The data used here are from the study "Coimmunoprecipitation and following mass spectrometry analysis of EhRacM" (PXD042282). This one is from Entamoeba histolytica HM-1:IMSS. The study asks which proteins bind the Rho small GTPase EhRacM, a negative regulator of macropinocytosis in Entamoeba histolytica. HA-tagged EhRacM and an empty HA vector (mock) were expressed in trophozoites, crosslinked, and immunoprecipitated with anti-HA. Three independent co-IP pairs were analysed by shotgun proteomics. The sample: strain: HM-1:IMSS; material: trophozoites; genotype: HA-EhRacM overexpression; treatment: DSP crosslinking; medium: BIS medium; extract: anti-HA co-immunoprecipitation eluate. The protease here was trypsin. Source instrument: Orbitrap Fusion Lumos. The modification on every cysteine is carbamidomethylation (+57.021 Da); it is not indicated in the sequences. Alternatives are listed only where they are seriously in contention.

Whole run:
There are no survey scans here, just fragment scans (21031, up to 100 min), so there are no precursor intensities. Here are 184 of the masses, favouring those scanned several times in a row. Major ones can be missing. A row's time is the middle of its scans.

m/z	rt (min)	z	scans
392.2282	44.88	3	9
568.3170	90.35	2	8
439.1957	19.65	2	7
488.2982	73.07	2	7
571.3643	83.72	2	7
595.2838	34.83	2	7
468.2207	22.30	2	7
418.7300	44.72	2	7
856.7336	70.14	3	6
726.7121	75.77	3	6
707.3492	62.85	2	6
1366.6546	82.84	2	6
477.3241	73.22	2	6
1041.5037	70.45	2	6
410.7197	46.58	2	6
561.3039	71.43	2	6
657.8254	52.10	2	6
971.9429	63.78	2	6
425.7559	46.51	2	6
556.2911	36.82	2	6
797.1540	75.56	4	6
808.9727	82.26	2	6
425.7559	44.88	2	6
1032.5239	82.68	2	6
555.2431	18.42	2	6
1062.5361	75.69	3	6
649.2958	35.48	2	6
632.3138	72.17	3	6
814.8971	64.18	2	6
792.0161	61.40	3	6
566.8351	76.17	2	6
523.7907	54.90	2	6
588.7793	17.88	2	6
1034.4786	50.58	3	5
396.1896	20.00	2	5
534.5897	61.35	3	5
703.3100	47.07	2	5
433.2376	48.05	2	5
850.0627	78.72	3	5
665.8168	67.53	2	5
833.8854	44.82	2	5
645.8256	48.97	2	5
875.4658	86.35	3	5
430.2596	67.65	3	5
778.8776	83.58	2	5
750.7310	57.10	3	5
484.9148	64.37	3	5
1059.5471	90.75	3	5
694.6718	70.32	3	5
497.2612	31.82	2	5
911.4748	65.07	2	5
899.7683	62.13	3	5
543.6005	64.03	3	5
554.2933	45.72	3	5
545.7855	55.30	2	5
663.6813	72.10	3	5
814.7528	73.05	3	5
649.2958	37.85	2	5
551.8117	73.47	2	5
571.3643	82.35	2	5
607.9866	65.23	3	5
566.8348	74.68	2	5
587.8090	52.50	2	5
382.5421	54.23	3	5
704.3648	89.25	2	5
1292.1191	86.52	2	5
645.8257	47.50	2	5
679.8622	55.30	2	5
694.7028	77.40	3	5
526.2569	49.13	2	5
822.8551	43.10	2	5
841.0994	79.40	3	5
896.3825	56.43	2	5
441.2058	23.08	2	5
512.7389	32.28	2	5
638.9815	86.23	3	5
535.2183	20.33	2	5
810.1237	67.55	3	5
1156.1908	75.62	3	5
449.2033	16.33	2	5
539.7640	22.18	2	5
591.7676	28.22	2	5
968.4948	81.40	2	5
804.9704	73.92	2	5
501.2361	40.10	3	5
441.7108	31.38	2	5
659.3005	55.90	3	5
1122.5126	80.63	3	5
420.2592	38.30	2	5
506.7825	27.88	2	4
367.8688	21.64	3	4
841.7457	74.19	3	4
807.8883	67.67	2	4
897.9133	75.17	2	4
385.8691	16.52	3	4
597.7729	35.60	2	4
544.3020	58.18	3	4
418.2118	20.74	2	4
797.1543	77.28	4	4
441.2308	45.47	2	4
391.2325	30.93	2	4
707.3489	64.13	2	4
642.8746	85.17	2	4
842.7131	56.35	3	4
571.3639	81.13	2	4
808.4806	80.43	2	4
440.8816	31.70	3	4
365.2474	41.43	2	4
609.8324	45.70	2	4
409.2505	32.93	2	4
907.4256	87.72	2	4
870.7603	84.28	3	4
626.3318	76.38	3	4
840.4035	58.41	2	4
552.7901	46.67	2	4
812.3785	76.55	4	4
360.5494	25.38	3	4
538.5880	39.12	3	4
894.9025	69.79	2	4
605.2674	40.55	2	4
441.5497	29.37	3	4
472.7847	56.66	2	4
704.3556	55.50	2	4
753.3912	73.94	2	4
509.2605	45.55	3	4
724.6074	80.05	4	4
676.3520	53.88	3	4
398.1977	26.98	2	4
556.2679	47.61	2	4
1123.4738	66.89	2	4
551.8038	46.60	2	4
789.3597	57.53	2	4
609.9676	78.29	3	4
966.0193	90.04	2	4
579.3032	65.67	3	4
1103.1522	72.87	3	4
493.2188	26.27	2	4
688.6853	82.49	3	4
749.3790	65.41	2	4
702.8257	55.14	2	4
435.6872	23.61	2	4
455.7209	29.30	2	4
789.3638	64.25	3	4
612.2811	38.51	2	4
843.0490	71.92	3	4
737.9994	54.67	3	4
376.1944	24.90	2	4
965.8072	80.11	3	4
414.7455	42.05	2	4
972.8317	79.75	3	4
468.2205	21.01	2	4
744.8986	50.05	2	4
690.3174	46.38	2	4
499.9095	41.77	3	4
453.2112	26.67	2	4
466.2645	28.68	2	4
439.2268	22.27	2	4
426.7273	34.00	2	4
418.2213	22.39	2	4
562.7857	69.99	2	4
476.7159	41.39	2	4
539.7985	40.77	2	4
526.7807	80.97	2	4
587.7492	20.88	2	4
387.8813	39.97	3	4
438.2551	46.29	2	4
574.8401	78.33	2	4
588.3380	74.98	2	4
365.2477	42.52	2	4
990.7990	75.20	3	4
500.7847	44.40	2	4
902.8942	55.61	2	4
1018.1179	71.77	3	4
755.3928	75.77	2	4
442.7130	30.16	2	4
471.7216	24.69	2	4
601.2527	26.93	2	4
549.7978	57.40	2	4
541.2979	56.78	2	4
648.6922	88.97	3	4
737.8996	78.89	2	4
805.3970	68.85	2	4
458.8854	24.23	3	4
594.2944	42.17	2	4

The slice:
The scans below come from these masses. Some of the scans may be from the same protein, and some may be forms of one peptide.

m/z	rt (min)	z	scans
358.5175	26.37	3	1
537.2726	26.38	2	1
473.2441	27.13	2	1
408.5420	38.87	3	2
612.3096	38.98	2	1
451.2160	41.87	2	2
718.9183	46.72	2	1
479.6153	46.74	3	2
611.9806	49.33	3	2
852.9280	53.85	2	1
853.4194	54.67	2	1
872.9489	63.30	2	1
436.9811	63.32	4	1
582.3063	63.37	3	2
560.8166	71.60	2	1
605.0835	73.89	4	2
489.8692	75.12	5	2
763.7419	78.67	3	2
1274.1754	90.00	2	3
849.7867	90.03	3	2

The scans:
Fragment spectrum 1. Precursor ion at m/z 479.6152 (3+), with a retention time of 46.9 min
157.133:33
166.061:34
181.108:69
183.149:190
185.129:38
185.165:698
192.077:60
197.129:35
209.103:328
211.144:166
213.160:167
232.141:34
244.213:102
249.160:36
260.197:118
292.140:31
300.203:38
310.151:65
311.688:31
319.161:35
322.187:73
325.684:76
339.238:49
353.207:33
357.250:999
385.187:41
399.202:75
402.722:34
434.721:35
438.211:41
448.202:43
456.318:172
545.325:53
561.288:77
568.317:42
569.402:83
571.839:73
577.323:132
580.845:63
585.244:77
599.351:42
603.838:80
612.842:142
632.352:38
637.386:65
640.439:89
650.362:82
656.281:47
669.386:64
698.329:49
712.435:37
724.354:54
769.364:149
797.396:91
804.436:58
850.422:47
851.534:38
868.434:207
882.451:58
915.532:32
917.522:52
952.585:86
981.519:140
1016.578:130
What each peak is: 260.197 (y_2 +LK), 357.250 (y_3 +P), 456.318 (y_4 +V), 569.402 (y_5 +L), 640.439 (y_6 +A), 915.532 (y_8 +QM(ox)), 1016.578 (y_9 +T), 577.323 (y_10^2+ +H), 612.842 (y_11^2+ +A), 669.386 (y_12^2+ +I), 213.160 (b_2 +VI), 650.362 (b_6), 325.684 (b_6^2+), 797.396 (b_7 +M(ox)), 399.202 (b_7^2+), 868.434 (b_8 +A), 434.721 (b_8^2+), 981.519 (b_9 +L), 339.238 (y_3-18), 851.534 (y_8-64), 952.585 (y_9-64), 545.325 (y_10-64^2+), 568.317 (y_10-18^2+), 580.845 (y_11-64^2+), 603.838 (y_11-18^2+), 637.386 (y_12-64^2+), 632.352 (b_6-18), 804.436 (b_8-64), 850.422 (b_8-18), 917.522 (b_9-64), 185.165 (a_2), 157.133 (int IA-28), 181.108 (int AH-28), 183.149 (int PL-28), 185.129 (int IA), 197.129 (int VP), 209.103 (int AH), 211.144 (int PL), 292.140 (int AHT-18), 310.151 (int AHT), 322.187 (int IAH), 438.211 (int AHTQ)
Proposed peptide: VIAHTQM(ox)ALVPLK
Confidence: almost certain
Protein: 60S ribosomal protein L3, putative (EHI_005890, C4LW09)

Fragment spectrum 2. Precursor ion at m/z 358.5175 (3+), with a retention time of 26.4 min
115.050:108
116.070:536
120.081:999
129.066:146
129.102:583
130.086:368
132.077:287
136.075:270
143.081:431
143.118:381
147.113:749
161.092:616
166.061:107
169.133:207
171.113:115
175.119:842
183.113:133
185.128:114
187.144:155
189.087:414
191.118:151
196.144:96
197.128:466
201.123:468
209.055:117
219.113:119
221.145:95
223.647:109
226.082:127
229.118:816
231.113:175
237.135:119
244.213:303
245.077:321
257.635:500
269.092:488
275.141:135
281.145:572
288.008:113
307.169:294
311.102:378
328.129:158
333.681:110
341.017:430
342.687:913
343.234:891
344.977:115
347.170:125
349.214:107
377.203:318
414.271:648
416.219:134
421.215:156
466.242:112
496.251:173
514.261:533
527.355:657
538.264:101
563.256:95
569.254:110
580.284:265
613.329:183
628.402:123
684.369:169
What each peak is: 147.113 (y_1 +K), 377.203 (y_3 +TE), 514.261 (y_4 +H), 257.635 (y_4^2+), 613.329 (y_5 +V), 307.169 (y_5^2+), 684.369 (y_6 +A), 342.687 (y_6^2+), 416.219 (y_7^2+ +F), 129.102 (y_1-18), 130.086 (y_1-17), 496.251 (y_4-18), 333.681 (y_6-18^2+), 226.082 (b_2-17), 347.170 (int QFA), 120.081 (imm(F))
Proposed peptide: NQFAVHTEK
Confidence: almost certain
Protein: 60S ribosomal protein L3, putative (EHI_005890, C4LW09)
Probable co-eluting peptide: STIAPVK [z=2] - 189.087 (b_2), 343.234 (y_3), 414.271 (y_4), 527.355 (y_5), 628.402 (y_6)

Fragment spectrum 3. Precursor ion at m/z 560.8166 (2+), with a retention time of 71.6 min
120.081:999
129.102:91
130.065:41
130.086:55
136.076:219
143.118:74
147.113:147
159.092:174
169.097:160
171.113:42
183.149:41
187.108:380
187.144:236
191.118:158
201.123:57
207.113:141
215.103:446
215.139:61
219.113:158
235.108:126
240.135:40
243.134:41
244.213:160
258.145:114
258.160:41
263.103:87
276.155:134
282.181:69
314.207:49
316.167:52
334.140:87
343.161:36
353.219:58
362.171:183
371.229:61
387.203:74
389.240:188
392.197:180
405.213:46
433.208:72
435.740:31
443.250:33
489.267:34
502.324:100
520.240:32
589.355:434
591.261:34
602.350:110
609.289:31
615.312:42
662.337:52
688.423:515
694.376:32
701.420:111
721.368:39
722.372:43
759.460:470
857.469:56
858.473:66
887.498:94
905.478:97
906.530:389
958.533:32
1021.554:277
What each peak is: 147.113 (y_1 +K), 276.155 (y_2 +E), 389.240 (y_3 +L), 502.324 (y_4 +L), 589.355 (y_5 +S), 688.423 (y_6 +V), 759.460 (y_7 +A), 906.530 (y_8 +F), 1021.554 (y_9 +D), 215.103 (b_2 +VD), 362.171 (b_3 +F), 433.208 (b_4 +A), 129.102 (y_1-18), 130.086 (y_1-17), 258.145 (y_2-18), 371.229 (y_3-18), 187.108 (a_2), 405.213 (a_4), 143.118 (int AV-28), 171.113 (int AV), 191.118 (int FA-28), 201.123 (int SL), 215.139 (int LE-28), 219.113 (int FA), 243.134 (int LE), 263.103 (int DF), 314.207 (int SLL), 334.140 (int DFA), 443.250 (int SLLE), 120.081 (imm(F))
Proposed peptide: VDFAVSLLEK
Confidence: almost certain
Protein: 60S ribosomal protein L3, putative (EHI_005890, C4LW09)
Probable co-eluting peptide: YAWVLDNLK [z=2] - 235.108 (b_2), 489.267 (y_4), 602.350 (y_5), 701.420 (y_6), 887.498 (y_7), 958.533 (y_8)

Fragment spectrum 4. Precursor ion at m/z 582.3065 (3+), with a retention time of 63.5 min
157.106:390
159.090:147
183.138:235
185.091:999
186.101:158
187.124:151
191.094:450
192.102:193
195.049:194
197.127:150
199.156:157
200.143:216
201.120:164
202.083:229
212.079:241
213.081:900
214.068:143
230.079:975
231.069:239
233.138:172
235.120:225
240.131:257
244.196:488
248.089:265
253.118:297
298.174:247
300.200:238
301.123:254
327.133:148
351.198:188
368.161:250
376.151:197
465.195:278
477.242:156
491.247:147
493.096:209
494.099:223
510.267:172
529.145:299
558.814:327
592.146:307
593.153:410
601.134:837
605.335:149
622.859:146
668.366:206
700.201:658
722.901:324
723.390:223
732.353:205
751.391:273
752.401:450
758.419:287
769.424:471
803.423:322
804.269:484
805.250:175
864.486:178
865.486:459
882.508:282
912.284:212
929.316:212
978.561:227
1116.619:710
What each peak is: 769.424 (y_7), 882.508 (y_8 +L), 1116.619 (y_10 +PH), 558.814 (y_10^2+), 622.859 (y_11^2+ +K), 722.901 (y_13^2+ +AE), 758.419 (y_14^2+ +A), 230.079 (b_2 +DN), 752.401 (y_7-17), 865.486 (y_8-17), 202.083 (a_2)
Proposed peptide: DNAAEKPHLTGFLGFK
Confidence: almost certain
Protein: 60S ribosomal protein L3, putative (EHI_005890, C4LW09)

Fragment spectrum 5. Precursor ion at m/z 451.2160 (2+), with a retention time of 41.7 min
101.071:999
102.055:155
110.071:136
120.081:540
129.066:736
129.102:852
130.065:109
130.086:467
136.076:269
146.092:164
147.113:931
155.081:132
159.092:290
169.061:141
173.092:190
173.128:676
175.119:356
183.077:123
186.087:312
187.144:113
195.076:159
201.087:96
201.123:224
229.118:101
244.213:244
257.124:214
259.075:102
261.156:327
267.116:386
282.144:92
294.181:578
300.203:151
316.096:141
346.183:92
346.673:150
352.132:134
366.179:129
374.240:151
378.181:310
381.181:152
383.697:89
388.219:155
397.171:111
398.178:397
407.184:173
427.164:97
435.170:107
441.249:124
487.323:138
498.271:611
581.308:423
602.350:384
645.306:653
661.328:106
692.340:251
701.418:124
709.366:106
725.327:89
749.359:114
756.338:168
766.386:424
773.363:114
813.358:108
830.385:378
What each peak is: 147.113 (y_1 +K), 294.181 (y_2 +F), 441.249 (y_3 +F), 498.271 (y_4 +G), 645.306 (y_5 +M(ox)), 773.363 (y_6 +Q), 830.385 (y_7 +G), 129.066 (b_2 +AG), 257.124 (b_3 +Q), 129.102 (y_1-18), 130.086 (y_1-17), 581.308 (y_5-64), 709.366 (y_6-64), 756.338 (y_6-17), 766.386 (y_7-64), 813.358 (y_7-17), 407.184 (y_7-17^2+), 101.071 (a_2), 352.132 (int M(ox)GF), 120.081 (imm(F))
Proposed peptide: AGQM(ox)GFFK
Confidence: almost certain
Protein: 60S ribosomal protein L3, putative (EHI_005890, C4LW09)

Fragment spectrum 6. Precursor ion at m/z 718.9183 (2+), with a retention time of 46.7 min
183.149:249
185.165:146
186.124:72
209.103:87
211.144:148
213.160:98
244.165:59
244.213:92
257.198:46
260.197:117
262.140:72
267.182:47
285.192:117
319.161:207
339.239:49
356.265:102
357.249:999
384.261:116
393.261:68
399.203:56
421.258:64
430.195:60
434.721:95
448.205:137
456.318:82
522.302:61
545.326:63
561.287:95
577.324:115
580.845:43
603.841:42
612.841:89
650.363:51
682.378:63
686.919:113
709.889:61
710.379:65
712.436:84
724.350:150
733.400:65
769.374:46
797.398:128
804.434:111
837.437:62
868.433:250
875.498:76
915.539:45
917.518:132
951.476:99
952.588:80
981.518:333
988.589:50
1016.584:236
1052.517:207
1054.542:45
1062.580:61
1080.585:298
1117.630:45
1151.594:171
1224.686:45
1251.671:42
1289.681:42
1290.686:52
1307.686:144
Same neutral mass as scan 1, at another charge and at about the same time. Shared peaks include scan 1's b_9, y_2, y_3, y_4, y_8, y_9, y_10^2+ and y_11^2+.
What each peak is: 260.197 (y_2 +LK), 357.249 (y_3 +P), 456.318 (y_4 +V), 915.539 (y_8), 1016.584 (y_9 +T), 577.324 (y_10^2+ +H), 1224.686 (y_11 +A), 612.841 (y_11^2+), 213.160 (b_2 +VI), 421.258 (b_4 +AH), 522.302 (b_5 +T), 650.363 (b_6 +Q), 797.398 (b_7 +M(ox)), 399.203 (b_7^2+), 868.433 (b_8 +A), 434.721 (b_8^2+), 981.518 (b_9 +L), 1080.585 (b_10 +V), 339.239 (y_3-18), 952.588 (y_9-64), 545.326 (y_10-64^2+), 580.845 (y_11-64^2+), 603.841 (y_11-18^2+), 733.400 (b_7-64), 804.434 (b_8-64), 917.518 (b_9-64), 1062.580 (b_10-18), 185.165 (a_2), 393.261 (a_4), 686.919 (precursor-64^2+), 183.149 (int PL-28), 209.103 (int AH), 211.144 (int PL)
Proposed peptide: VIAHTQM(ox)ALVPLK
Confidence: almost certain
Protein: 60S ribosomal protein L3, putative (EHI_005890, C4LW09)

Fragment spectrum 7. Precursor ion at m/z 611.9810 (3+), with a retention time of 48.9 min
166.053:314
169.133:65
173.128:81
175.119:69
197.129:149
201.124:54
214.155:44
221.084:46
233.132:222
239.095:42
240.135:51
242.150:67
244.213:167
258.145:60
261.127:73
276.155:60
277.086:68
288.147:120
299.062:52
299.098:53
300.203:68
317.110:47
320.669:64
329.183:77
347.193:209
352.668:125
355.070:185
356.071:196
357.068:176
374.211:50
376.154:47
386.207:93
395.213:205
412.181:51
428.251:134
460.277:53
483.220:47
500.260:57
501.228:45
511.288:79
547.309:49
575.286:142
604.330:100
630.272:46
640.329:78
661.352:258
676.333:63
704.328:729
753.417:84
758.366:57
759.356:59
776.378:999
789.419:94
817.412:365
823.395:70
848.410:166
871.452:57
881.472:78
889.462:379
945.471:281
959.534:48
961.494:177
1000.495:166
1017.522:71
What each peak is: 276.155 (y_2 +EK), 347.193 (y_3 +A), 460.277 (y_4 +I), 547.309 (y_5 +S), 604.330 (y_6 +G), 661.352 (y_7 +G), 776.378 (y_8 +N(deam)), 889.462 (y_9 +I), 1017.522 (y_10 +Q), 329.183 (b_3 +KAE), 428.251 (b_4 +V), 575.286 (b_5 +M(ox)), 288.147 (b_5^2+), 704.328 (b_6 +E), 352.668 (b_6^2+), 817.412 (b_7 +I), 945.471 (b_8 +Q), 258.145 (y_2-18), 758.366 (y_8-18), 759.356 (y_8-17), 871.452 (y_9-18), 1000.495 (y_10-17), 500.260 (y_10-18^2+), 511.288 (b_5-64), 640.329 (b_6-64), 753.417 (b_7-64), 881.472 (b_8-64), 676.333 (a_6), 789.419 (a_7), 173.128 (int SI-28), 201.124 (int SI), 214.155 (int IQ-28), 242.150 (int IQ), 277.086 (int M(ox)E), 317.110 (int N(deam)GGS), 376.154 (int EVM(ox))
Proposed peptide: KAEVM(ox)EIQIN(deam)GGSIAEK
Confidence: almost certain
Protein: 60S ribosomal protein L3, putative (EHI_005890, C4LW09)

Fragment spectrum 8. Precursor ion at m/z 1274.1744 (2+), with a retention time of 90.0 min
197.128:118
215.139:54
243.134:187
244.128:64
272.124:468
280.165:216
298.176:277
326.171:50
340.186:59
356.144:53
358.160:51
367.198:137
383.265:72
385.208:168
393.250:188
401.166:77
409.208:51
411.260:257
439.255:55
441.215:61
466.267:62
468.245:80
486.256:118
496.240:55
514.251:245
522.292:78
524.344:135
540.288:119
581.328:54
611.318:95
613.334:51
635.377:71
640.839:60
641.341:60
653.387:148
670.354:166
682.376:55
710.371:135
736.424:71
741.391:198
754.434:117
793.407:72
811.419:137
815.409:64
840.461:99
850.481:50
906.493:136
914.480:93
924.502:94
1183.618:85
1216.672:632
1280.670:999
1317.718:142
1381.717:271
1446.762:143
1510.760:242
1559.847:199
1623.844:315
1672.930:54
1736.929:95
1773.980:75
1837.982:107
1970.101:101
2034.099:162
What each peak is: 367.198 (y_3 +GYK), 466.267 (y_4 +V), 613.334 (y_5 +F), 670.354 (y_6 +G), 741.391 (y_7 +A), 840.461 (y_8 +V), 1183.618 (y_11 +PM(ox)V), 1280.670 (y_12 +P), 640.839 (y_12^2+), 1381.717 (y_13 +T), 1510.760 (y_14 +E), 1623.844 (y_15 +I), 1736.929 (y_16 +I), 1837.982 (y_17 +T), 2034.099 (y_19 +PV), 272.124 (b_3 +DGV), 385.208 (b_4 +L), 514.251 (b_5 +E), 710.371 (b_7 +PV), 811.419 (b_8 +T), 924.502 (b_9 +I), 1216.672 (y_12-64), 1317.718 (y_13-64), 1446.762 (y_14-64), 1559.847 (y_15-64), 1672.930 (y_16-64), 1773.980 (y_17-64), 1970.101 (y_19-64), 496.240 (b_5-18), 793.407 (b_8-18), 906.493 (b_9-18), 244.128 (a_3), 486.256 (a_5), 682.376 (a_7), 197.128 (int PV), 215.139 (int TI), 243.134 (int LE), 280.165 (int PVT-18), 298.176 (int PVT), 326.171 (int EPV), 340.186 (int LEP), 411.260 (int PVTI), 439.255 (int VLEP), 441.215 (int PPM(ox)V), 524.344 (int PVTII), 540.288 (int PPM(ox)VV), 611.318 (int PPM(ox)VVA), 653.387 (int PVTIIE), 641.341 (y_12^2+ M+1)
Proposed peptide: DGVLEPVTIIETPPM(ox)VVAGFVGYK
Confidence: almost certain
Protein: 60S ribosomal protein L3, putative (EHI_005890, C4LW09)

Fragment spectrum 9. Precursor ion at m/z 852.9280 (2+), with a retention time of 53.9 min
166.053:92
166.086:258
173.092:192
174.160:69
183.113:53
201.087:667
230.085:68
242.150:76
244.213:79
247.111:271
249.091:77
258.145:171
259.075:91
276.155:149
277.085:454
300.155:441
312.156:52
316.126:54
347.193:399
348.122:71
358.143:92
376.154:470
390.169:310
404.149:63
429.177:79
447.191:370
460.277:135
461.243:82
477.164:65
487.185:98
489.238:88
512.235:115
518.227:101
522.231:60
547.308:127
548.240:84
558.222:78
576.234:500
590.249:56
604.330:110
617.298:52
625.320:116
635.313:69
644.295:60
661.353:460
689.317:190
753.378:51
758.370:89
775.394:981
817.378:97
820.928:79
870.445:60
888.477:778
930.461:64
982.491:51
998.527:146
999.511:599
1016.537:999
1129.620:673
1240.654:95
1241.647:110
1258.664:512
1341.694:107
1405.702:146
Relative to scan 7, the neutral mass is about 129.08 Da lighter. The peaks in common include that scan's y_2, y_3, y_4, y_5, y_6 and y_7.
What each peak is: 276.155 (y_2 +EK), 347.193 (y_3 +A), 460.277 (y_4 +I), 547.308 (y_5 +S), 604.330 (y_6 +G), 661.353 (y_7 +G), 775.394 (y_8 +N), 888.477 (y_9 +I), 1016.537 (y_10 +Q), 1129.620 (y_11 +I), 1258.664 (y_12 +E), 1405.702 (y_13 +M(ox)), 201.087 (b_2 +AE), 300.155 (b_3 +V), 447.191 (b_4 +M(ox)), 576.234 (b_5 +E), 689.317 (b_6 +I), 817.378 (b_7 +Q), 930.461 (b_8 +I), 258.145 (y_2-18), 758.370 (y_8-17), 998.527 (y_10-18), 999.511 (y_10-17), 1240.654 (y_12-18), 1241.647 (y_12-17), 1341.694 (y_13-64), 429.177 (b_4-18), 512.235 (b_5-64), 558.222 (b_5-18), 625.320 (b_6-64), 753.378 (b_7-64), 173.092 (a_2), 548.240 (a_5), 820.928 (precursor-64^2+), 242.150 (int IQ), 247.111 (int VM(ox)), 249.091 (int M(ox)E-28), 259.075 (int M(ox)E-18), 277.085 (int M(ox)E), 316.126 (int NGGS), 358.143 (int EVM(ox)-18), 376.154 (int EVM(ox)), 390.169 (int M(ox)EI), 489.238 (int VM(ox)EI), 518.227 (int M(ox)EIQ)
Proposed peptide: AEVM(ox)EIQINGGSIAEK
Confidence: almost certain
Protein: 60S ribosomal protein L3, putative (EHI_005890, C4LW09)

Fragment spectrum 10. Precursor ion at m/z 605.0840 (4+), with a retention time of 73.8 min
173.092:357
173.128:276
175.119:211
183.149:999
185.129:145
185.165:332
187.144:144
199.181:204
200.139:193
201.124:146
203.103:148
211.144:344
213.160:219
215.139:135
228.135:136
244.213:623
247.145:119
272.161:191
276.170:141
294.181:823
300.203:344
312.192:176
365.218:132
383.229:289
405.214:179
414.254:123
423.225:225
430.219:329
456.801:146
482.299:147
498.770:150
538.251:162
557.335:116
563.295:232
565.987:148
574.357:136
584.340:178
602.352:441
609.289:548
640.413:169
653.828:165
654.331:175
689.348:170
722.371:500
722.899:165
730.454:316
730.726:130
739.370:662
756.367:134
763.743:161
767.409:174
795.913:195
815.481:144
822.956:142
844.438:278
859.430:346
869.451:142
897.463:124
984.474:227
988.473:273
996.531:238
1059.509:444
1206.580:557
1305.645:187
What each peak is: 294.181 (y_2 +FK), 423.225 (y_3 +E), 538.251 (y_4 +D), 609.289 (y_5 +A), 722.371 (y_6 +I), 859.430 (y_7 +H), 430.219 (y_7^2+), 988.473 (y_8 +E), 1059.509 (y_9 +A), 1206.580 (y_10 +F), 1305.645 (y_11 +V), 739.370 (y_13^2+ +TA), 795.913 (y_14^2+ +I), 844.438 (y_15^2+ +P), 563.295 (y_15^3+), 763.743 (y_21^3+), 602.352 (b_6), 414.254 (b_8^2+ +KP), 565.987 (b_16^3+), 276.170 (y_2-18), 405.214 (y_3-18), 584.340 (b_6-18), 574.357 (a_6), 173.092 (int TA), 183.149 (int PI-28), 185.129 (int IA), 187.144 (int IT-28), 203.103 (int TT), 211.144 (int PI), 215.139 (int IT), 247.145 (int VF), 272.161 (int TGL), 312.192 (int PIT), 383.229 (int PITA), 482.299 (int PITAV)
Proposed peptide: KTTTGLKPITAVFAEHIADEFK
Confidence: almost certain
Protein: 60S ribosomal protein L3, putative (EHI_005890, C4LW09)

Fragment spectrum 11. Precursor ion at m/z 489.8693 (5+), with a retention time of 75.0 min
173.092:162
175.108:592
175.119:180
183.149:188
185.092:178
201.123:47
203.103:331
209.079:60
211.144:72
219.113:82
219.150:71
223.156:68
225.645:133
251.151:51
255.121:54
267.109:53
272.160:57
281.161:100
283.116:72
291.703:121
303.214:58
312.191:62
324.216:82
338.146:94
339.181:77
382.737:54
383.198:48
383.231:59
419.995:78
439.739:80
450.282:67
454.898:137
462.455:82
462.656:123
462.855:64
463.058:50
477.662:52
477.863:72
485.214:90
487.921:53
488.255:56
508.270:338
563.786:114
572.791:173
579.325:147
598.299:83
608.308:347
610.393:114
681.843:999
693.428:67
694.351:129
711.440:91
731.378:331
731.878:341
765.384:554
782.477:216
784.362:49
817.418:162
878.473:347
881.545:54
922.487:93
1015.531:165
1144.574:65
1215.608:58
What each peak is: 175.119 (y_1 +R), 303.214 (y_2 +K), 450.282 (y_3 +F), 225.645 (y_3^2+), 579.325 (y_4 +E), 694.351 (y_5 +D), 765.384 (y_6 +A), 383.198 (y_6^2+), 878.473 (y_7 +I), 439.739 (y_7^2+), 1015.531 (y_8 +H), 508.270 (y_8^2+), 339.181 (y_8^3+), 1144.574 (y_9 +E), 572.791 (y_9^2+), 1215.608 (y_10 +A), 608.308 (y_10^2+), 681.843 (y_11^2+ +F), 454.898 (y_11^3+), 731.378 (y_12^2+ +V), 487.921 (y_12^3+), 817.418 (y_14^2+ +TA), 922.487 (y_16^2+ +PI), 203.103 (b_2 +TT), 281.161 (y_4-18^2+), 563.786 (y_9-18^2+), 185.092 (b_2-18), 175.108 (a_2), 173.092 (int TA), 183.149 (int PI-28), 211.144 (int PI), 219.113 (int FA), 223.156 (int HI-28), 251.151 (int HI), 267.109 (int EH), 272.160 (int TGL), 312.191 (int PIT), 338.146 (int AEH), 383.231 (int PITA), 485.214 (int FAEH), 488.255 (y_12^3+ M+1), 731.878 (y_12^2+ M+1)
Proposed peptide: TTTGLKPITAVFAEHIADEFKR
Confidence: almost certain
Protein: 60S ribosomal protein L3, putative (EHI_005890, C4LW09)

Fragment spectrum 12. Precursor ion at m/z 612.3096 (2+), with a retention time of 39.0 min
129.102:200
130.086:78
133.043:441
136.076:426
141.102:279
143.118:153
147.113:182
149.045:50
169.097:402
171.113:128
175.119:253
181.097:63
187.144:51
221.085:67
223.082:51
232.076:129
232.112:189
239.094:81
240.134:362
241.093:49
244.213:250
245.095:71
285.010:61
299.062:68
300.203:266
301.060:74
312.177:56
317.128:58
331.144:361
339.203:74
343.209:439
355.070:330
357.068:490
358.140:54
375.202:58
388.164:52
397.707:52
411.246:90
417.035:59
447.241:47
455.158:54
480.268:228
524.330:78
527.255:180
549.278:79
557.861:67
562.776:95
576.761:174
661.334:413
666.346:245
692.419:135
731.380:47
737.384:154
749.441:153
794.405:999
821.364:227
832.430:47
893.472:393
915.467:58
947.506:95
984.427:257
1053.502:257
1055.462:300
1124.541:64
What each peak is: 175.119 (y_1 +R), 343.209 (y_3 +PA), 480.268 (y_4 +H), 666.346 (y_5 +W), 737.384 (y_6 +A), 794.405 (y_7 +G), 397.707 (y_7^2+), 893.472 (y_8 +V), 447.241 (y_8^2+), 1053.502 (y_9 +C), 527.255 (y_9^2+), 1124.541 (y_10 +A), 562.776 (y_10^2+), 171.113 (b_2 +VA), 331.144 (b_3 +C), 143.118 (a_2), 317.128 (int CVG), 388.164 (int ACVG), 133.043 (imm(C(cam)))
Proposed peptide: VACVGAWHPAR
Confidence: almost certain
Protein: 60S ribosomal protein L3, putative (EHI_005890, C4LW09)
Probable co-eluting peptide: APAYCPCGSIK [z=2] - 147.113 (y_1), 169.097 (b_2), 240.134 (b_3), 661.334 (y_6), 821.364 (y_7), 984.427 (y_8), 1055.462 (y_9)

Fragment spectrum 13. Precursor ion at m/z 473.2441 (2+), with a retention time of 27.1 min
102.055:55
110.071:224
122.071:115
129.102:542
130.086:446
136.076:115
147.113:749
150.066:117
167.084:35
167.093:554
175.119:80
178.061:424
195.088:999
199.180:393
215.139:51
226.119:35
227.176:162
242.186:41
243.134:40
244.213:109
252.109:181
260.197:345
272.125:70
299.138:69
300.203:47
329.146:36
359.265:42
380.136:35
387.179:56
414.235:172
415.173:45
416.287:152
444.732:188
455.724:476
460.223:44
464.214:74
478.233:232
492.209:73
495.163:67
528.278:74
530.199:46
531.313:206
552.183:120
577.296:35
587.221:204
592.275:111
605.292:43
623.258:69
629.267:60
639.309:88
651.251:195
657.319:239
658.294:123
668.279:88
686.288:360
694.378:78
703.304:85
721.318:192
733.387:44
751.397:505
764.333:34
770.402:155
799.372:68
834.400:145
What each peak is: 147.113 (y_1 +K), 260.197 (y_2 +I), 359.265 (y_3 +V), 416.287 (y_4 +G), 531.313 (y_5 +N(deam)), 694.378 (y_6 +Y), 751.397 (y_7 +G), 444.732 (y_8^2+ +H), 195.088 (b_2 +GH), 252.109 (b_3 +G), 415.173 (b_4 +Y), 530.199 (b_5 +N(deam)), 587.221 (b_6 +G), 686.288 (b_7 +V), 799.372 (b_8 +I), 129.102 (y_1-18), 130.086 (y_1-17), 242.186 (y_2-18), 668.279 (b_7-18), 167.093 (a_2), 387.179 (a_4), 658.294 (a_7), 272.125 (int N(deam)GV), 110.071 (imm(H)), 136.076 (imm(Y))
Proposed peptide: GHGYN(deam)GVIK
Confidence: almost certain
Protein: 60S ribosomal protein L3, putative (EHI_005890, C4LW09)

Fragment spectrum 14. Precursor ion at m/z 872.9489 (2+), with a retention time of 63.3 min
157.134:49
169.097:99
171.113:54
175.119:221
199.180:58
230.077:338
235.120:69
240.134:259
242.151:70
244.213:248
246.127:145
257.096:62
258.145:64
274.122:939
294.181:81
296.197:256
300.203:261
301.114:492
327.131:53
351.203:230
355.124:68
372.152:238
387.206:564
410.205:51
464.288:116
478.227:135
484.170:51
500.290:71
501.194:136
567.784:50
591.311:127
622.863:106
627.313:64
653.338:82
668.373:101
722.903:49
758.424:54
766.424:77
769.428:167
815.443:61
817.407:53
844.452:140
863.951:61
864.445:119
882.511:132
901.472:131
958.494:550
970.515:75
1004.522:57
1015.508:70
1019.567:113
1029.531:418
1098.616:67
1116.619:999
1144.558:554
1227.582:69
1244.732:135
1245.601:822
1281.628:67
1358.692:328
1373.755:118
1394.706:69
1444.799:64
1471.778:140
Same neutral mass as scan 4, at another charge and at about the same time. Recurring here: scan 4's b_2, y_7, y_8, y_10, y_11^2+, y_13^2+ and y_14^2+.
What each peak is: 294.181 (y_2 +FK), 351.203 (y_3 +G), 464.288 (y_4 +L), 668.373 (y_6 +GF), 769.428 (y_7 +T), 882.511 (y_8 +L), 1019.567 (y_9 +H), 1116.619 (y_10 +P), 1244.732 (y_11 +K), 622.863 (y_11^2+), 1373.755 (y_12 +E), 1444.799 (y_13 +A), 722.903 (y_13^2+), 758.424 (y_14^2+ +A), 815.443 (y_15^2+ +N), 230.077 (b_2 +DN), 301.114 (b_3 +A), 372.152 (b_4 +A), 501.194 (b_5 +E), 567.784 (b_11^2+), 1281.628 (b_12 +F), 1394.706 (b_13 +L), 1098.616 (y_10-18), 355.124 (b_4-17), 484.170 (b_5-17), 863.951 (precursor-18^2+), 864.445 (precursor-17^2+), 653.338 (int PHLTGF)
Proposed peptide: DNAAEKPHLTGFLGFK
Confidence: highly likely
Protein: 60S ribosomal protein L3, putative (EHI_005890, C4LW09)

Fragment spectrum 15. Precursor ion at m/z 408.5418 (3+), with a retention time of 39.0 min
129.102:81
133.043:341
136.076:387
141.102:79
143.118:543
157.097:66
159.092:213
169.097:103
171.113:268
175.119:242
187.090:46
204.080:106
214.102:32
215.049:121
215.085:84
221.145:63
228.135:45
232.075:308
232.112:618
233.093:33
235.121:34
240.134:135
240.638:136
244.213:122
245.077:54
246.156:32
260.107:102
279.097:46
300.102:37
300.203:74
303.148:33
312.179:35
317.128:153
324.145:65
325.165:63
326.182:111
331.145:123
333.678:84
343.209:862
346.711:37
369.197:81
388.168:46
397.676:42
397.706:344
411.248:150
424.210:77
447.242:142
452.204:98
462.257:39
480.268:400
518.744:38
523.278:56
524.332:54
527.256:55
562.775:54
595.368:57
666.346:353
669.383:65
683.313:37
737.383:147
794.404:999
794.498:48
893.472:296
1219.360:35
The same neutral mass as scan 12, at another charge and at about the same time. The peaks in common include that scan's y_5, y_6, y_7, y_7^2+, y_8, y_8^2+, y_9^2+ and y_10^2+.
What each peak is: 175.119 (y_1 +R), 246.156 (y_2 +A), 343.209 (y_3 +P), 480.268 (y_4 +H), 240.638 (y_4^2+), 666.346 (y_5 +W), 333.678 (y_5^2+), 737.383 (y_6 +A), 369.197 (y_6^2+), 794.404 (y_7 +G), 397.706 (y_7^2+), 893.472 (y_8 +V), 447.242 (y_8^2+), 527.256 (y_9^2+ +C), 562.775 (y_10^2+ +A), 171.113 (b_2 +VA), 331.145 (b_3 +C), 326.182 (y_3-17), 462.257 (y_4-18), 325.165 (y_5-17^2+), 518.744 (y_9-17^2+), 143.118 (a_2), 303.148 (a_3), 129.102 (int VG-28), 141.102 (int PA-28), 157.097 (int VG), 169.097 (int PA), 204.080 (int AC-28), 228.135 (int VGA), 232.075 (int AC), 232.112 (int CV-28), 235.121 (int HP), 260.107 (int CV), 317.128 (int CVG), 324.145 (int WH), 388.168 (int ACVG), 452.204 (int GAWH), 133.043 (imm(C(cam))), 159.092 (imm(W))
Proposed peptide: VACVGAWHPAR
Confidence: almost certain
Protein: 60S ribosomal protein L3, putative (EHI_005890, C4LW09)

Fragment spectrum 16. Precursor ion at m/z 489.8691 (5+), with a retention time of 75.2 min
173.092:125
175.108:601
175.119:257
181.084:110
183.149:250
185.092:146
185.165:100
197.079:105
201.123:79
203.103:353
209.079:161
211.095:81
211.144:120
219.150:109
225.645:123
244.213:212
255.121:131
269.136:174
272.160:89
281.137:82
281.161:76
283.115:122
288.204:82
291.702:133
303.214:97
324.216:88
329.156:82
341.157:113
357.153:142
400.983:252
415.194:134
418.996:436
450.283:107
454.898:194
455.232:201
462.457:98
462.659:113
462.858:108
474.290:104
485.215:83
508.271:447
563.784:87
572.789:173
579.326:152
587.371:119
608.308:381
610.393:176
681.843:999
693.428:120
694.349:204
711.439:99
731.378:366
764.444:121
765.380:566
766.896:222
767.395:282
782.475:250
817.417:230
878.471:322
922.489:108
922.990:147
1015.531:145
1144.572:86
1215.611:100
Same precursor as scan 11 and at about the same time. Shared peaks include that scan's y_9^2+, y_10, y_10^2+, y_11^2+, y_11^3+, y_12^2+, y_14^2+ and y_16^2+.
What each peak is: 175.119 (y_1 +R), 303.214 (y_2 +K), 450.283 (y_3 +F), 225.645 (y_3^2+), 579.326 (y_4 +E), 694.349 (y_5 +D), 765.380 (y_6 +A), 878.471 (y_7 +I), 1015.531 (y_8 +H), 508.271 (y_8^2+), 1144.572 (y_9 +E), 572.789 (y_9^2+), 1215.611 (y_10 +A), 608.308 (y_10^2+), 681.843 (y_11^2+ +F), 454.898 (y_11^3+), 731.378 (y_12^2+ +V), 766.896 (y_13^2+ +A), 817.417 (y_14^2+ +T), 922.489 (y_16^2+ +PI), 203.103 (b_2 +TT), 281.161 (y_4-18^2+), 563.784 (y_9-18^2+), 185.092 (b_2-18), 175.108 (a_2), 173.092 (int TA), 183.149 (int PI-28), 211.144 (int PI), 272.160 (int TGL), 485.215 (int FAEH), 455.232 (y_11^3+ M+1), 767.395 (y_13^2+ M+1), 922.990 (y_16^2+ M+1)
Proposed peptide: TTTGLKPITAVFAEHIADEFKR
Confidence: almost certain
Protein: 60S ribosomal protein L3, putative (EHI_005890, C4LW09)

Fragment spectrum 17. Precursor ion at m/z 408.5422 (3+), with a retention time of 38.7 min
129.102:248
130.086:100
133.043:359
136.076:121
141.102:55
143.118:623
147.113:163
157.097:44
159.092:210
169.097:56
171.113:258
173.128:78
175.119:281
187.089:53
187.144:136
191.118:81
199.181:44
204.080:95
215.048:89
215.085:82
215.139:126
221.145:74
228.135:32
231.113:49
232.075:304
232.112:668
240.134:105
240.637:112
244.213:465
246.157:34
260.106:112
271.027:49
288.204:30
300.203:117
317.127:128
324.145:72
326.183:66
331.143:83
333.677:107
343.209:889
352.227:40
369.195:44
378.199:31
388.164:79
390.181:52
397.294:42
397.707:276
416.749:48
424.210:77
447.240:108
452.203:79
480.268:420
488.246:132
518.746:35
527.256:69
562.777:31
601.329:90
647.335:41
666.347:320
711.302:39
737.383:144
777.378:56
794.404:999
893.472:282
Same neutral mass as scan 12, at another charge and at about the same time. Shared peaks include scan 12's y_5, y_6, y_7, y_7^2+, y_8, y_8^2+, y_9^2+ and y_10^2+.
What each peak is: 175.119 (y_1 +R), 246.157 (y_2 +A), 343.209 (y_3 +P), 480.268 (y_4 +H), 240.637 (y_4^2+), 666.347 (y_5 +W), 333.677 (y_5^2+), 737.383 (y_6 +A), 369.195 (y_6^2+), 794.404 (y_7 +G), 397.707 (y_7^2+), 893.472 (y_8 +V), 447.240 (y_8^2+), 527.256 (y_9^2+ +C), 562.777 (y_10^2+ +A), 171.113 (b_2 +VA), 331.143 (b_3 +C), 326.183 (y_3-17), 777.378 (y_7-17), 518.746 (y_9-17^2+), 143.118 (a_2), 129.102 (int VG-28), 141.102 (int PA-28), 157.097 (int VG), 169.097 (int PA), 204.080 (int AC-28), 228.135 (int VGA), 232.075 (int AC), 232.112 (int CV-28), 260.106 (int CV), 317.127 (int CVG), 324.145 (int WH), 388.164 (int ACVG), 452.203 (int GAWH), 133.043 (imm(C(cam))), 159.092 (imm(W))
Proposed peptide: VACVGAWHPAR
Confidence: almost certain
Protein: 60S ribosomal protein L3, putative (EHI_005890, C4LW09)

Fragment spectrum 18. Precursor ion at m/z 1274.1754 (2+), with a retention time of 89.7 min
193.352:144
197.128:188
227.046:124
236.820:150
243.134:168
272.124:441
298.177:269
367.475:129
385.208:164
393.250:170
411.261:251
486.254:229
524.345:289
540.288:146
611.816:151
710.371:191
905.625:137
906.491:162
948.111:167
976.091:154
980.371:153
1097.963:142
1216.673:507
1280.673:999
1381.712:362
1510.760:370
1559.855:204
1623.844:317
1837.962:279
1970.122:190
The same precursor as scan 8 and at about the same time. Shared peaks include that scan's b_3, b_4, b_7, y_12, y_13, y_14, y_15 and y_17.
What each peak is: 1280.673 (y_12), 1381.712 (y_13 +T), 1510.760 (y_14 +E), 1623.844 (y_15 +I), 1837.962 (y_17 +TI), 272.124 (b_3 +DGV), 385.208 (b_4 +L), 710.371 (b_7 +EPV), 1216.673 (y_12-64), 1559.855 (y_15-64), 906.491 (b_9-18), 197.128 (int PV), 243.134 (int LE), 298.177 (int PVT), 411.261 (int PVTI), 524.345 (int PVTII), 540.288 (int PPM(ox)VV)
Proposed peptide: DGVLEPVTIIETPPM(ox)VVAGFVGYK
Confidence: highly likely
Protein: 60S ribosomal protein L3, putative (EHI_005890, C4LW09)

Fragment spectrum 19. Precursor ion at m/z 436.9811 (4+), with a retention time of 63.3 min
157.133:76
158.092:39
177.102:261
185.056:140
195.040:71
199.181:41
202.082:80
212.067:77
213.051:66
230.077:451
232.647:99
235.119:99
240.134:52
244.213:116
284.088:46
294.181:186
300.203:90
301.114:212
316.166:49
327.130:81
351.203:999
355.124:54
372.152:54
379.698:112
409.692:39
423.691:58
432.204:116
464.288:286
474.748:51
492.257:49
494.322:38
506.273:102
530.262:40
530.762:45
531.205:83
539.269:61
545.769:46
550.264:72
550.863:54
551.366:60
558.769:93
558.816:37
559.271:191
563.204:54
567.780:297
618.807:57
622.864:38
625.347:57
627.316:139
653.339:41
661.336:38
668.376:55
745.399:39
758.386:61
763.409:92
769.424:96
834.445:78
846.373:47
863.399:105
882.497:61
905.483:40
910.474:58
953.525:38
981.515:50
Same neutral mass as scan 4, at another charge and at about the same time. The peaks in common include that scan's b_2, y_7, y_10^2+ and y_11^2+.
What each peak is: 294.181 (y_2 +FK), 351.203 (y_3 +G), 464.288 (y_4 +L), 232.647 (y_4^2+), 668.376 (y_6 +GF), 769.424 (y_7 +T), 558.816 (y_10^2+ +PHL), 622.864 (y_11^2+ +K), 230.077 (b_2 +DN), 301.114 (b_3 +A), 372.152 (b_4 +A), 863.399 (b_8), 432.204 (b_8^2+), 539.269 (b_10^2+ +LT), 567.780 (b_11^2+ +G), 212.067 (b_2-18), 213.051 (b_2-17), 284.088 (b_3-17), 355.124 (b_4-17), 846.373 (b_8-17), 423.691 (b_8-17^2+), 530.262 (b_10-18^2+), 530.762 (b_10-17^2+), 559.271 (b_11-17^2+), 202.082 (a_2), 235.119 (int PH), 492.257 (int EKPH), 506.273 (int PHLTG), 653.339 (int PHLTGF)
Proposed peptide: DNAAEKPHLTGFLGFK
Confidence: almost certain
Protein: 60S ribosomal protein L3, putative (EHI_005890, C4LW09)

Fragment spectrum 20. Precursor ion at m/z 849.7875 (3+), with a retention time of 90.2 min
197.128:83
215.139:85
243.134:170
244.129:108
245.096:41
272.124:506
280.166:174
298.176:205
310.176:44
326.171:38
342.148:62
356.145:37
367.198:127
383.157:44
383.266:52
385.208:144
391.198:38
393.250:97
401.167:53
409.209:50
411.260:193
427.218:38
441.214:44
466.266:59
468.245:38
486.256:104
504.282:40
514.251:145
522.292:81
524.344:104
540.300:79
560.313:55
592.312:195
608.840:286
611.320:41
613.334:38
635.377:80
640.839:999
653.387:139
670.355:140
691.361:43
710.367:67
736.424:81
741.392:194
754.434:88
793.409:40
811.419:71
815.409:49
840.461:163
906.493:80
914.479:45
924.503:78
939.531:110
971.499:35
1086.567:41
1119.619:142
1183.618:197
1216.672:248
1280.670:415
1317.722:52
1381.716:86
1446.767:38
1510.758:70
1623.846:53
Same neutral mass as scan 18, in a different charge state and at about the same time. The peaks in common include that scan's b_3, b_4, b_7, y_12, y_13, y_14 and y_15.
What each peak is: 310.176 (y_2 +YK), 367.198 (y_3 +G), 466.266 (y_4 +V), 613.334 (y_5 +F), 670.355 (y_6 +G), 741.392 (y_7 +A), 840.461 (y_8 +V), 939.531 (y_9 +V), 1086.567 (y_10 +M(ox)), 1183.618 (y_11 +P), 592.312 (y_11^2+), 1280.670 (y_12 +P), 640.839 (y_12^2+), 1381.716 (y_13 +T), 691.361 (y_13^2+), 1510.758 (y_14 +E), 1623.846 (y_15 +I), 272.124 (b_3 +DGV), 385.208 (b_4 +L), 514.251 (b_5 +E), 710.367 (b_7 +PV), 811.419 (b_8 +T), 924.503 (b_9 +I), 1119.619 (y_11-64), 560.313 (y_11-64^2+), 1216.672 (y_12-64), 608.840 (y_12-64^2+), 1317.722 (y_13-64), 1446.767 (y_14-64), 793.409 (b_8-18), 906.493 (b_9-18), 244.129 (a_3), 486.256 (a_5), 197.128 (int PV), 215.139 (int TI), 243.134 (int LE), 245.096 (int PM(ox)), 280.166 (int PVT-18), 298.176 (int PVT), 326.171 (int EPV), 342.148 (int PPM(ox)), 411.260 (int PVTI), 427.218 (int EPVT), 441.214 (int PPM(ox)V), 524.344 (int PVTII), 611.320 (int PPM(ox)VVA), 653.387 (int PVTIIE)
Proposed peptide: DGVLEPVTIIETPPM(ox)VVAGFVGYK
Confidence: almost certain
Protein: 60S ribosomal protein L3, putative (EHI_005890, C4LW09)

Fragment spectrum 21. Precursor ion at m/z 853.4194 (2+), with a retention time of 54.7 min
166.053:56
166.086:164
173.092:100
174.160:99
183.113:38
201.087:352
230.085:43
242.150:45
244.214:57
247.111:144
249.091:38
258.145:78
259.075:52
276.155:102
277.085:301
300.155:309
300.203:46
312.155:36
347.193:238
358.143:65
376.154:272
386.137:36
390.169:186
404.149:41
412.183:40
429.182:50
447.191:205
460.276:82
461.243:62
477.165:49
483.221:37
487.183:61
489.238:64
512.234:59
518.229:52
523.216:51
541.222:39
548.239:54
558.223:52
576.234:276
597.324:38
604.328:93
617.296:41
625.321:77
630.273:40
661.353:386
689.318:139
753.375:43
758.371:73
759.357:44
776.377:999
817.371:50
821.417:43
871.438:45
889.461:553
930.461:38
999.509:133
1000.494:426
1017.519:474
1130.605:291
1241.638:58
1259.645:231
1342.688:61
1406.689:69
Against scan 9, this peptide measures about 0.98 Da heavier. Shared peaks include scan 9's b_6, b_7, b_8, y_2, y_3, y_4, y_6 and y_7. Shifted by that mass: that scan's y_8 to 776.377, y_9 to 889.461, y_10 to 1017.519, y_11 to 1130.605, y_12 to 1259.645.
What each peak is: 276.155 (y_2 +EK), 347.193 (y_3 +A), 460.276 (y_4 +I), 604.328 (y_6 +GS), 661.353 (y_7 +G), 776.377 (y_8 +N(deam)), 889.461 (y_9 +I), 1017.519 (y_10 +Q), 1130.605 (y_11 +I), 1259.645 (y_12 +E), 1406.689 (y_13 +M(ox)), 753.375 (y_14^2+ +V), 201.087 (b_2 +AE), 300.155 (b_3 +V), 447.191 (b_4 +M(ox)), 576.234 (b_5 +E), 689.318 (b_6 +I), 817.371 (b_7 +Q), 930.461 (b_8 +I), 258.145 (y_2-18), 758.371 (y_8-18), 759.357 (y_8-17), 999.509 (y_10-18), 1000.494 (y_10-17), 1241.638 (y_12-18), 1342.688 (y_13-64), 429.182 (b_4-18), 512.234 (b_5-64), 558.223 (b_5-18), 625.321 (b_6-64), 173.092 (a_2), 548.239 (a_5), 821.417 (precursor-64^2+), 242.150 (int IQ), 247.111 (int VM(ox)), 249.091 (int M(ox)E-28), 259.075 (int M(ox)E-18), 277.085 (int M(ox)E), 358.143 (int EVM(ox)-18), 376.154 (int EVM(ox)), 390.169 (int M(ox)EI), 489.238 (int VM(ox)EI), 518.229 (int M(ox)EIQ)
Proposed peptide: AEVM(ox)EIQIN(deam)GGSIAEK
Confidence: almost certain
Protein: 60S ribosomal protein L3, putative (EHI_005890, C4LW09)

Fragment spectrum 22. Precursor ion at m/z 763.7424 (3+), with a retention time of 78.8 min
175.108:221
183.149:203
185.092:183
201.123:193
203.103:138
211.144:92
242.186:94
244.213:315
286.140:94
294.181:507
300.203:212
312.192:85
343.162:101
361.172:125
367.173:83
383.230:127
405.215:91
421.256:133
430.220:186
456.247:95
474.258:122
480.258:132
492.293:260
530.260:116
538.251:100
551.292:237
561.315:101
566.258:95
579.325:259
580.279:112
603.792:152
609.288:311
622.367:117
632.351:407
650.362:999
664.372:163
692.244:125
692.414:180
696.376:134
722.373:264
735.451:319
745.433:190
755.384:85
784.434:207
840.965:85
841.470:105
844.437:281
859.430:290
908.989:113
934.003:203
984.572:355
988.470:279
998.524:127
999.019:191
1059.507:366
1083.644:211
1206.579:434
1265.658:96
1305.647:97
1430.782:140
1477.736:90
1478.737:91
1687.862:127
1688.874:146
Relative to scan 10, the neutral mass is about 128.10 Da lighter. Shared peaks include that scan's y_6, y_7, y_7^2+, y_8, y_9, y_10, y_11 and y_15^2+. Moved by the same mass: scan 10's b_6 to 474.258 (b_5 here).
What each peak is: 294.181 (y_2 +FK), 538.251 (y_4 +DE), 609.288 (y_5 +A), 722.373 (y_6 +I), 859.430 (y_7 +H), 430.220 (y_7^2+), 988.470 (y_8 +E), 1059.507 (y_9 +A), 530.260 (y_9^2+), 1206.579 (y_10 +F), 603.792 (y_10^2+), 1305.647 (y_11 +V), 1477.736 (y_13 +TA), 1687.862 (y_15 +PI), 844.437 (y_15^2+), 696.376 (y_19^3+), 203.103 (b_2 +TT), 361.172 (b_4 +TG), 474.258 (b_5 +L), 984.572 (b_10), 1083.644 (b_11 +V), 1430.782 (b_14 +FAE), 784.434 (b_15^2+ +H), 840.965 (b_16^2+ +I), 934.003 (b_18^2+ +AD), 998.524 (b_19^2+ +E), 405.215 (y_3-18), 185.092 (b_2-18), 286.140 (b_3-18), 343.162 (b_4-18), 456.247 (b_5-18), 175.108 (a_2), 183.149 (int PI-28), 211.144 (int PI), 242.186 (int LK), 312.192 (int PIT), 383.230 (int PITA), 841.470 (b_16^2+ M+1), 999.019 (b_19^2+ M+1), 1478.737 (y_13 M+1), 1688.874 (y_15 M+1)
Proposed peptide: TTTGLKPITAVFAEHIADEFK
Confidence: almost certain
Protein: 60S ribosomal protein L3, putative (EHI_005890, C4LW09)

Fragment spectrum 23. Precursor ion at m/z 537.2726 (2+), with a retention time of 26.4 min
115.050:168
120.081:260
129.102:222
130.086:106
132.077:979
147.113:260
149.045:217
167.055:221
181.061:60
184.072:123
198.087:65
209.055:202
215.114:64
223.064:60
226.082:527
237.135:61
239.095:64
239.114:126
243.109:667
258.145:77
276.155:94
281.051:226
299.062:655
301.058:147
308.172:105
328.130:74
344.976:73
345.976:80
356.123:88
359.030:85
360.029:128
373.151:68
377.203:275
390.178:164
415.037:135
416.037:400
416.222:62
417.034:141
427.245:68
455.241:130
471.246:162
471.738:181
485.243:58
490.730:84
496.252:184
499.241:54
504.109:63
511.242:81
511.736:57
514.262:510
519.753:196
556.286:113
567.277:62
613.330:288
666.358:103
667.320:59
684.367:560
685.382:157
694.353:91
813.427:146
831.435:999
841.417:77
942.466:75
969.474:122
The same neutral mass as scan 2, in a different charge state and at about the same time. Recurring here: scan 2's y_1, y_3, y_4, y_5, y_6 and y_7^2+.
What each peak is: 147.113 (y_1 +K), 276.155 (y_2 +E), 377.203 (y_3 +T), 514.262 (y_4 +H), 613.330 (y_5 +V), 684.367 (y_6 +A), 831.435 (y_7 +F), 416.222 (y_7^2+), 243.109 (b_2 +NQ), 390.178 (b_3 +F), 129.102 (y_1-18), 130.086 (y_1-17), 258.145 (y_2-18), 496.252 (y_4-18), 666.358 (y_6-18), 813.427 (y_7-18), 942.466 (y_8-17), 471.246 (y_8-18^2+), 471.738 (y_8-17^2+), 226.082 (b_2-17), 373.151 (b_3-17), 215.114 (a_2), 237.135 (int VH), 239.114 (int HT), 308.172 (int AVH), 455.241 (int FAVH), 120.081 (imm(F))
Proposed peptide: NQFAVHTEK
Confidence: almost certain
Protein: 60S ribosomal protein L3, putative (EHI_005890, C4LW09)

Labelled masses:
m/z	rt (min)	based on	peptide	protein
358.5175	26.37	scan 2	NQFAVHTEK	60S ribosomal protein L3, putative (C4LW09)
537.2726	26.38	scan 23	NQFAVHTEK	60S ribosomal protein L3, putative (C4LW09)
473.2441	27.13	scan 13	GHGYN(deam)GVIK	60S ribosomal protein L3, putative (C4LW09)
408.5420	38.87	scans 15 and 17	VACVGAWHPAR	60S ribosomal protein L3, putative (C4LW09)
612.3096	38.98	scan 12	VACVGAWHPAR	60S ribosomal protein L3, putative (C4LW09)
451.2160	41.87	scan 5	AGQM(ox)GFFK	60S ribosomal protein L3, putative (C4LW09)
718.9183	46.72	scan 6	VIAHTQM(ox)ALVPLK	60S ribosomal protein L3, putative (C4LW09)
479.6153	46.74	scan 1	VIAHTQM(ox)ALVPLK	60S ribosomal protein L3, putative (C4LW09)
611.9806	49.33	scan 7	KAEVM(ox)EIQIN(deam)GGSIAEK	60S ribosomal protein L3, putative (C4LW09)
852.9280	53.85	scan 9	AEVM(ox)EIQINGGSIAEK	60S ribosomal protein L3, putative (C4LW09)
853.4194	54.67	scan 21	AEVM(ox)EIQIN(deam)GGSIAEK	60S ribosomal protein L3, putative (C4LW09)
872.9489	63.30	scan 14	DNAAEKPHLTGFLGFK	60S ribosomal protein L3, putative (C4LW09)
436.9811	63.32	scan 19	DNAAEKPHLTGFLGFK	60S ribosomal protein L3, putative (C4LW09)
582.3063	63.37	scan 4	DNAAEKPHLTGFLGFK	60S ribosomal protein L3, putative (C4LW09)
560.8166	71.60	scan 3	VDFAVSLLEK	60S ribosomal protein L3, putative (C4LW09)
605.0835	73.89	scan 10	KTTTGLKPITAVFAEHIADEFK	60S ribosomal protein L3, putative (C4LW09)
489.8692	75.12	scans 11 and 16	TTTGLKPITAVFAEHIADEFKR	60S ribosomal protein L3, putative (C4LW09)
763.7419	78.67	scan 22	TTTGLKPITAVFAEHIADEFK	60S ribosomal protein L3, putative (C4LW09)
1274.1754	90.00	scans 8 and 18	DGVLEPVTIIETPPM(ox)VVAGFVGYK	60S ribosomal protein L3, putative (C4LW09)
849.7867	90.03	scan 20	DGVLEPVTIIETPPM(ox)VVAGFVGYK	60S ribosomal protein L3, putative (C4LW09)

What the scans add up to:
- Scans 1, 2, 3, 4, 5, 6, 7, 8, 9, 10, 11, 12, 13, 14, 15, 16, 17, 18, 19, 20, 21, 22 and 23: 13 peptides of 60S ribosomal protein L3, putative (EHI_005890, C4LW09). These scans cover residues 35-50, 70-116, 128-136, 162-174, 177-203, 225-233, 251-261 and 269-276 of its 402 residues.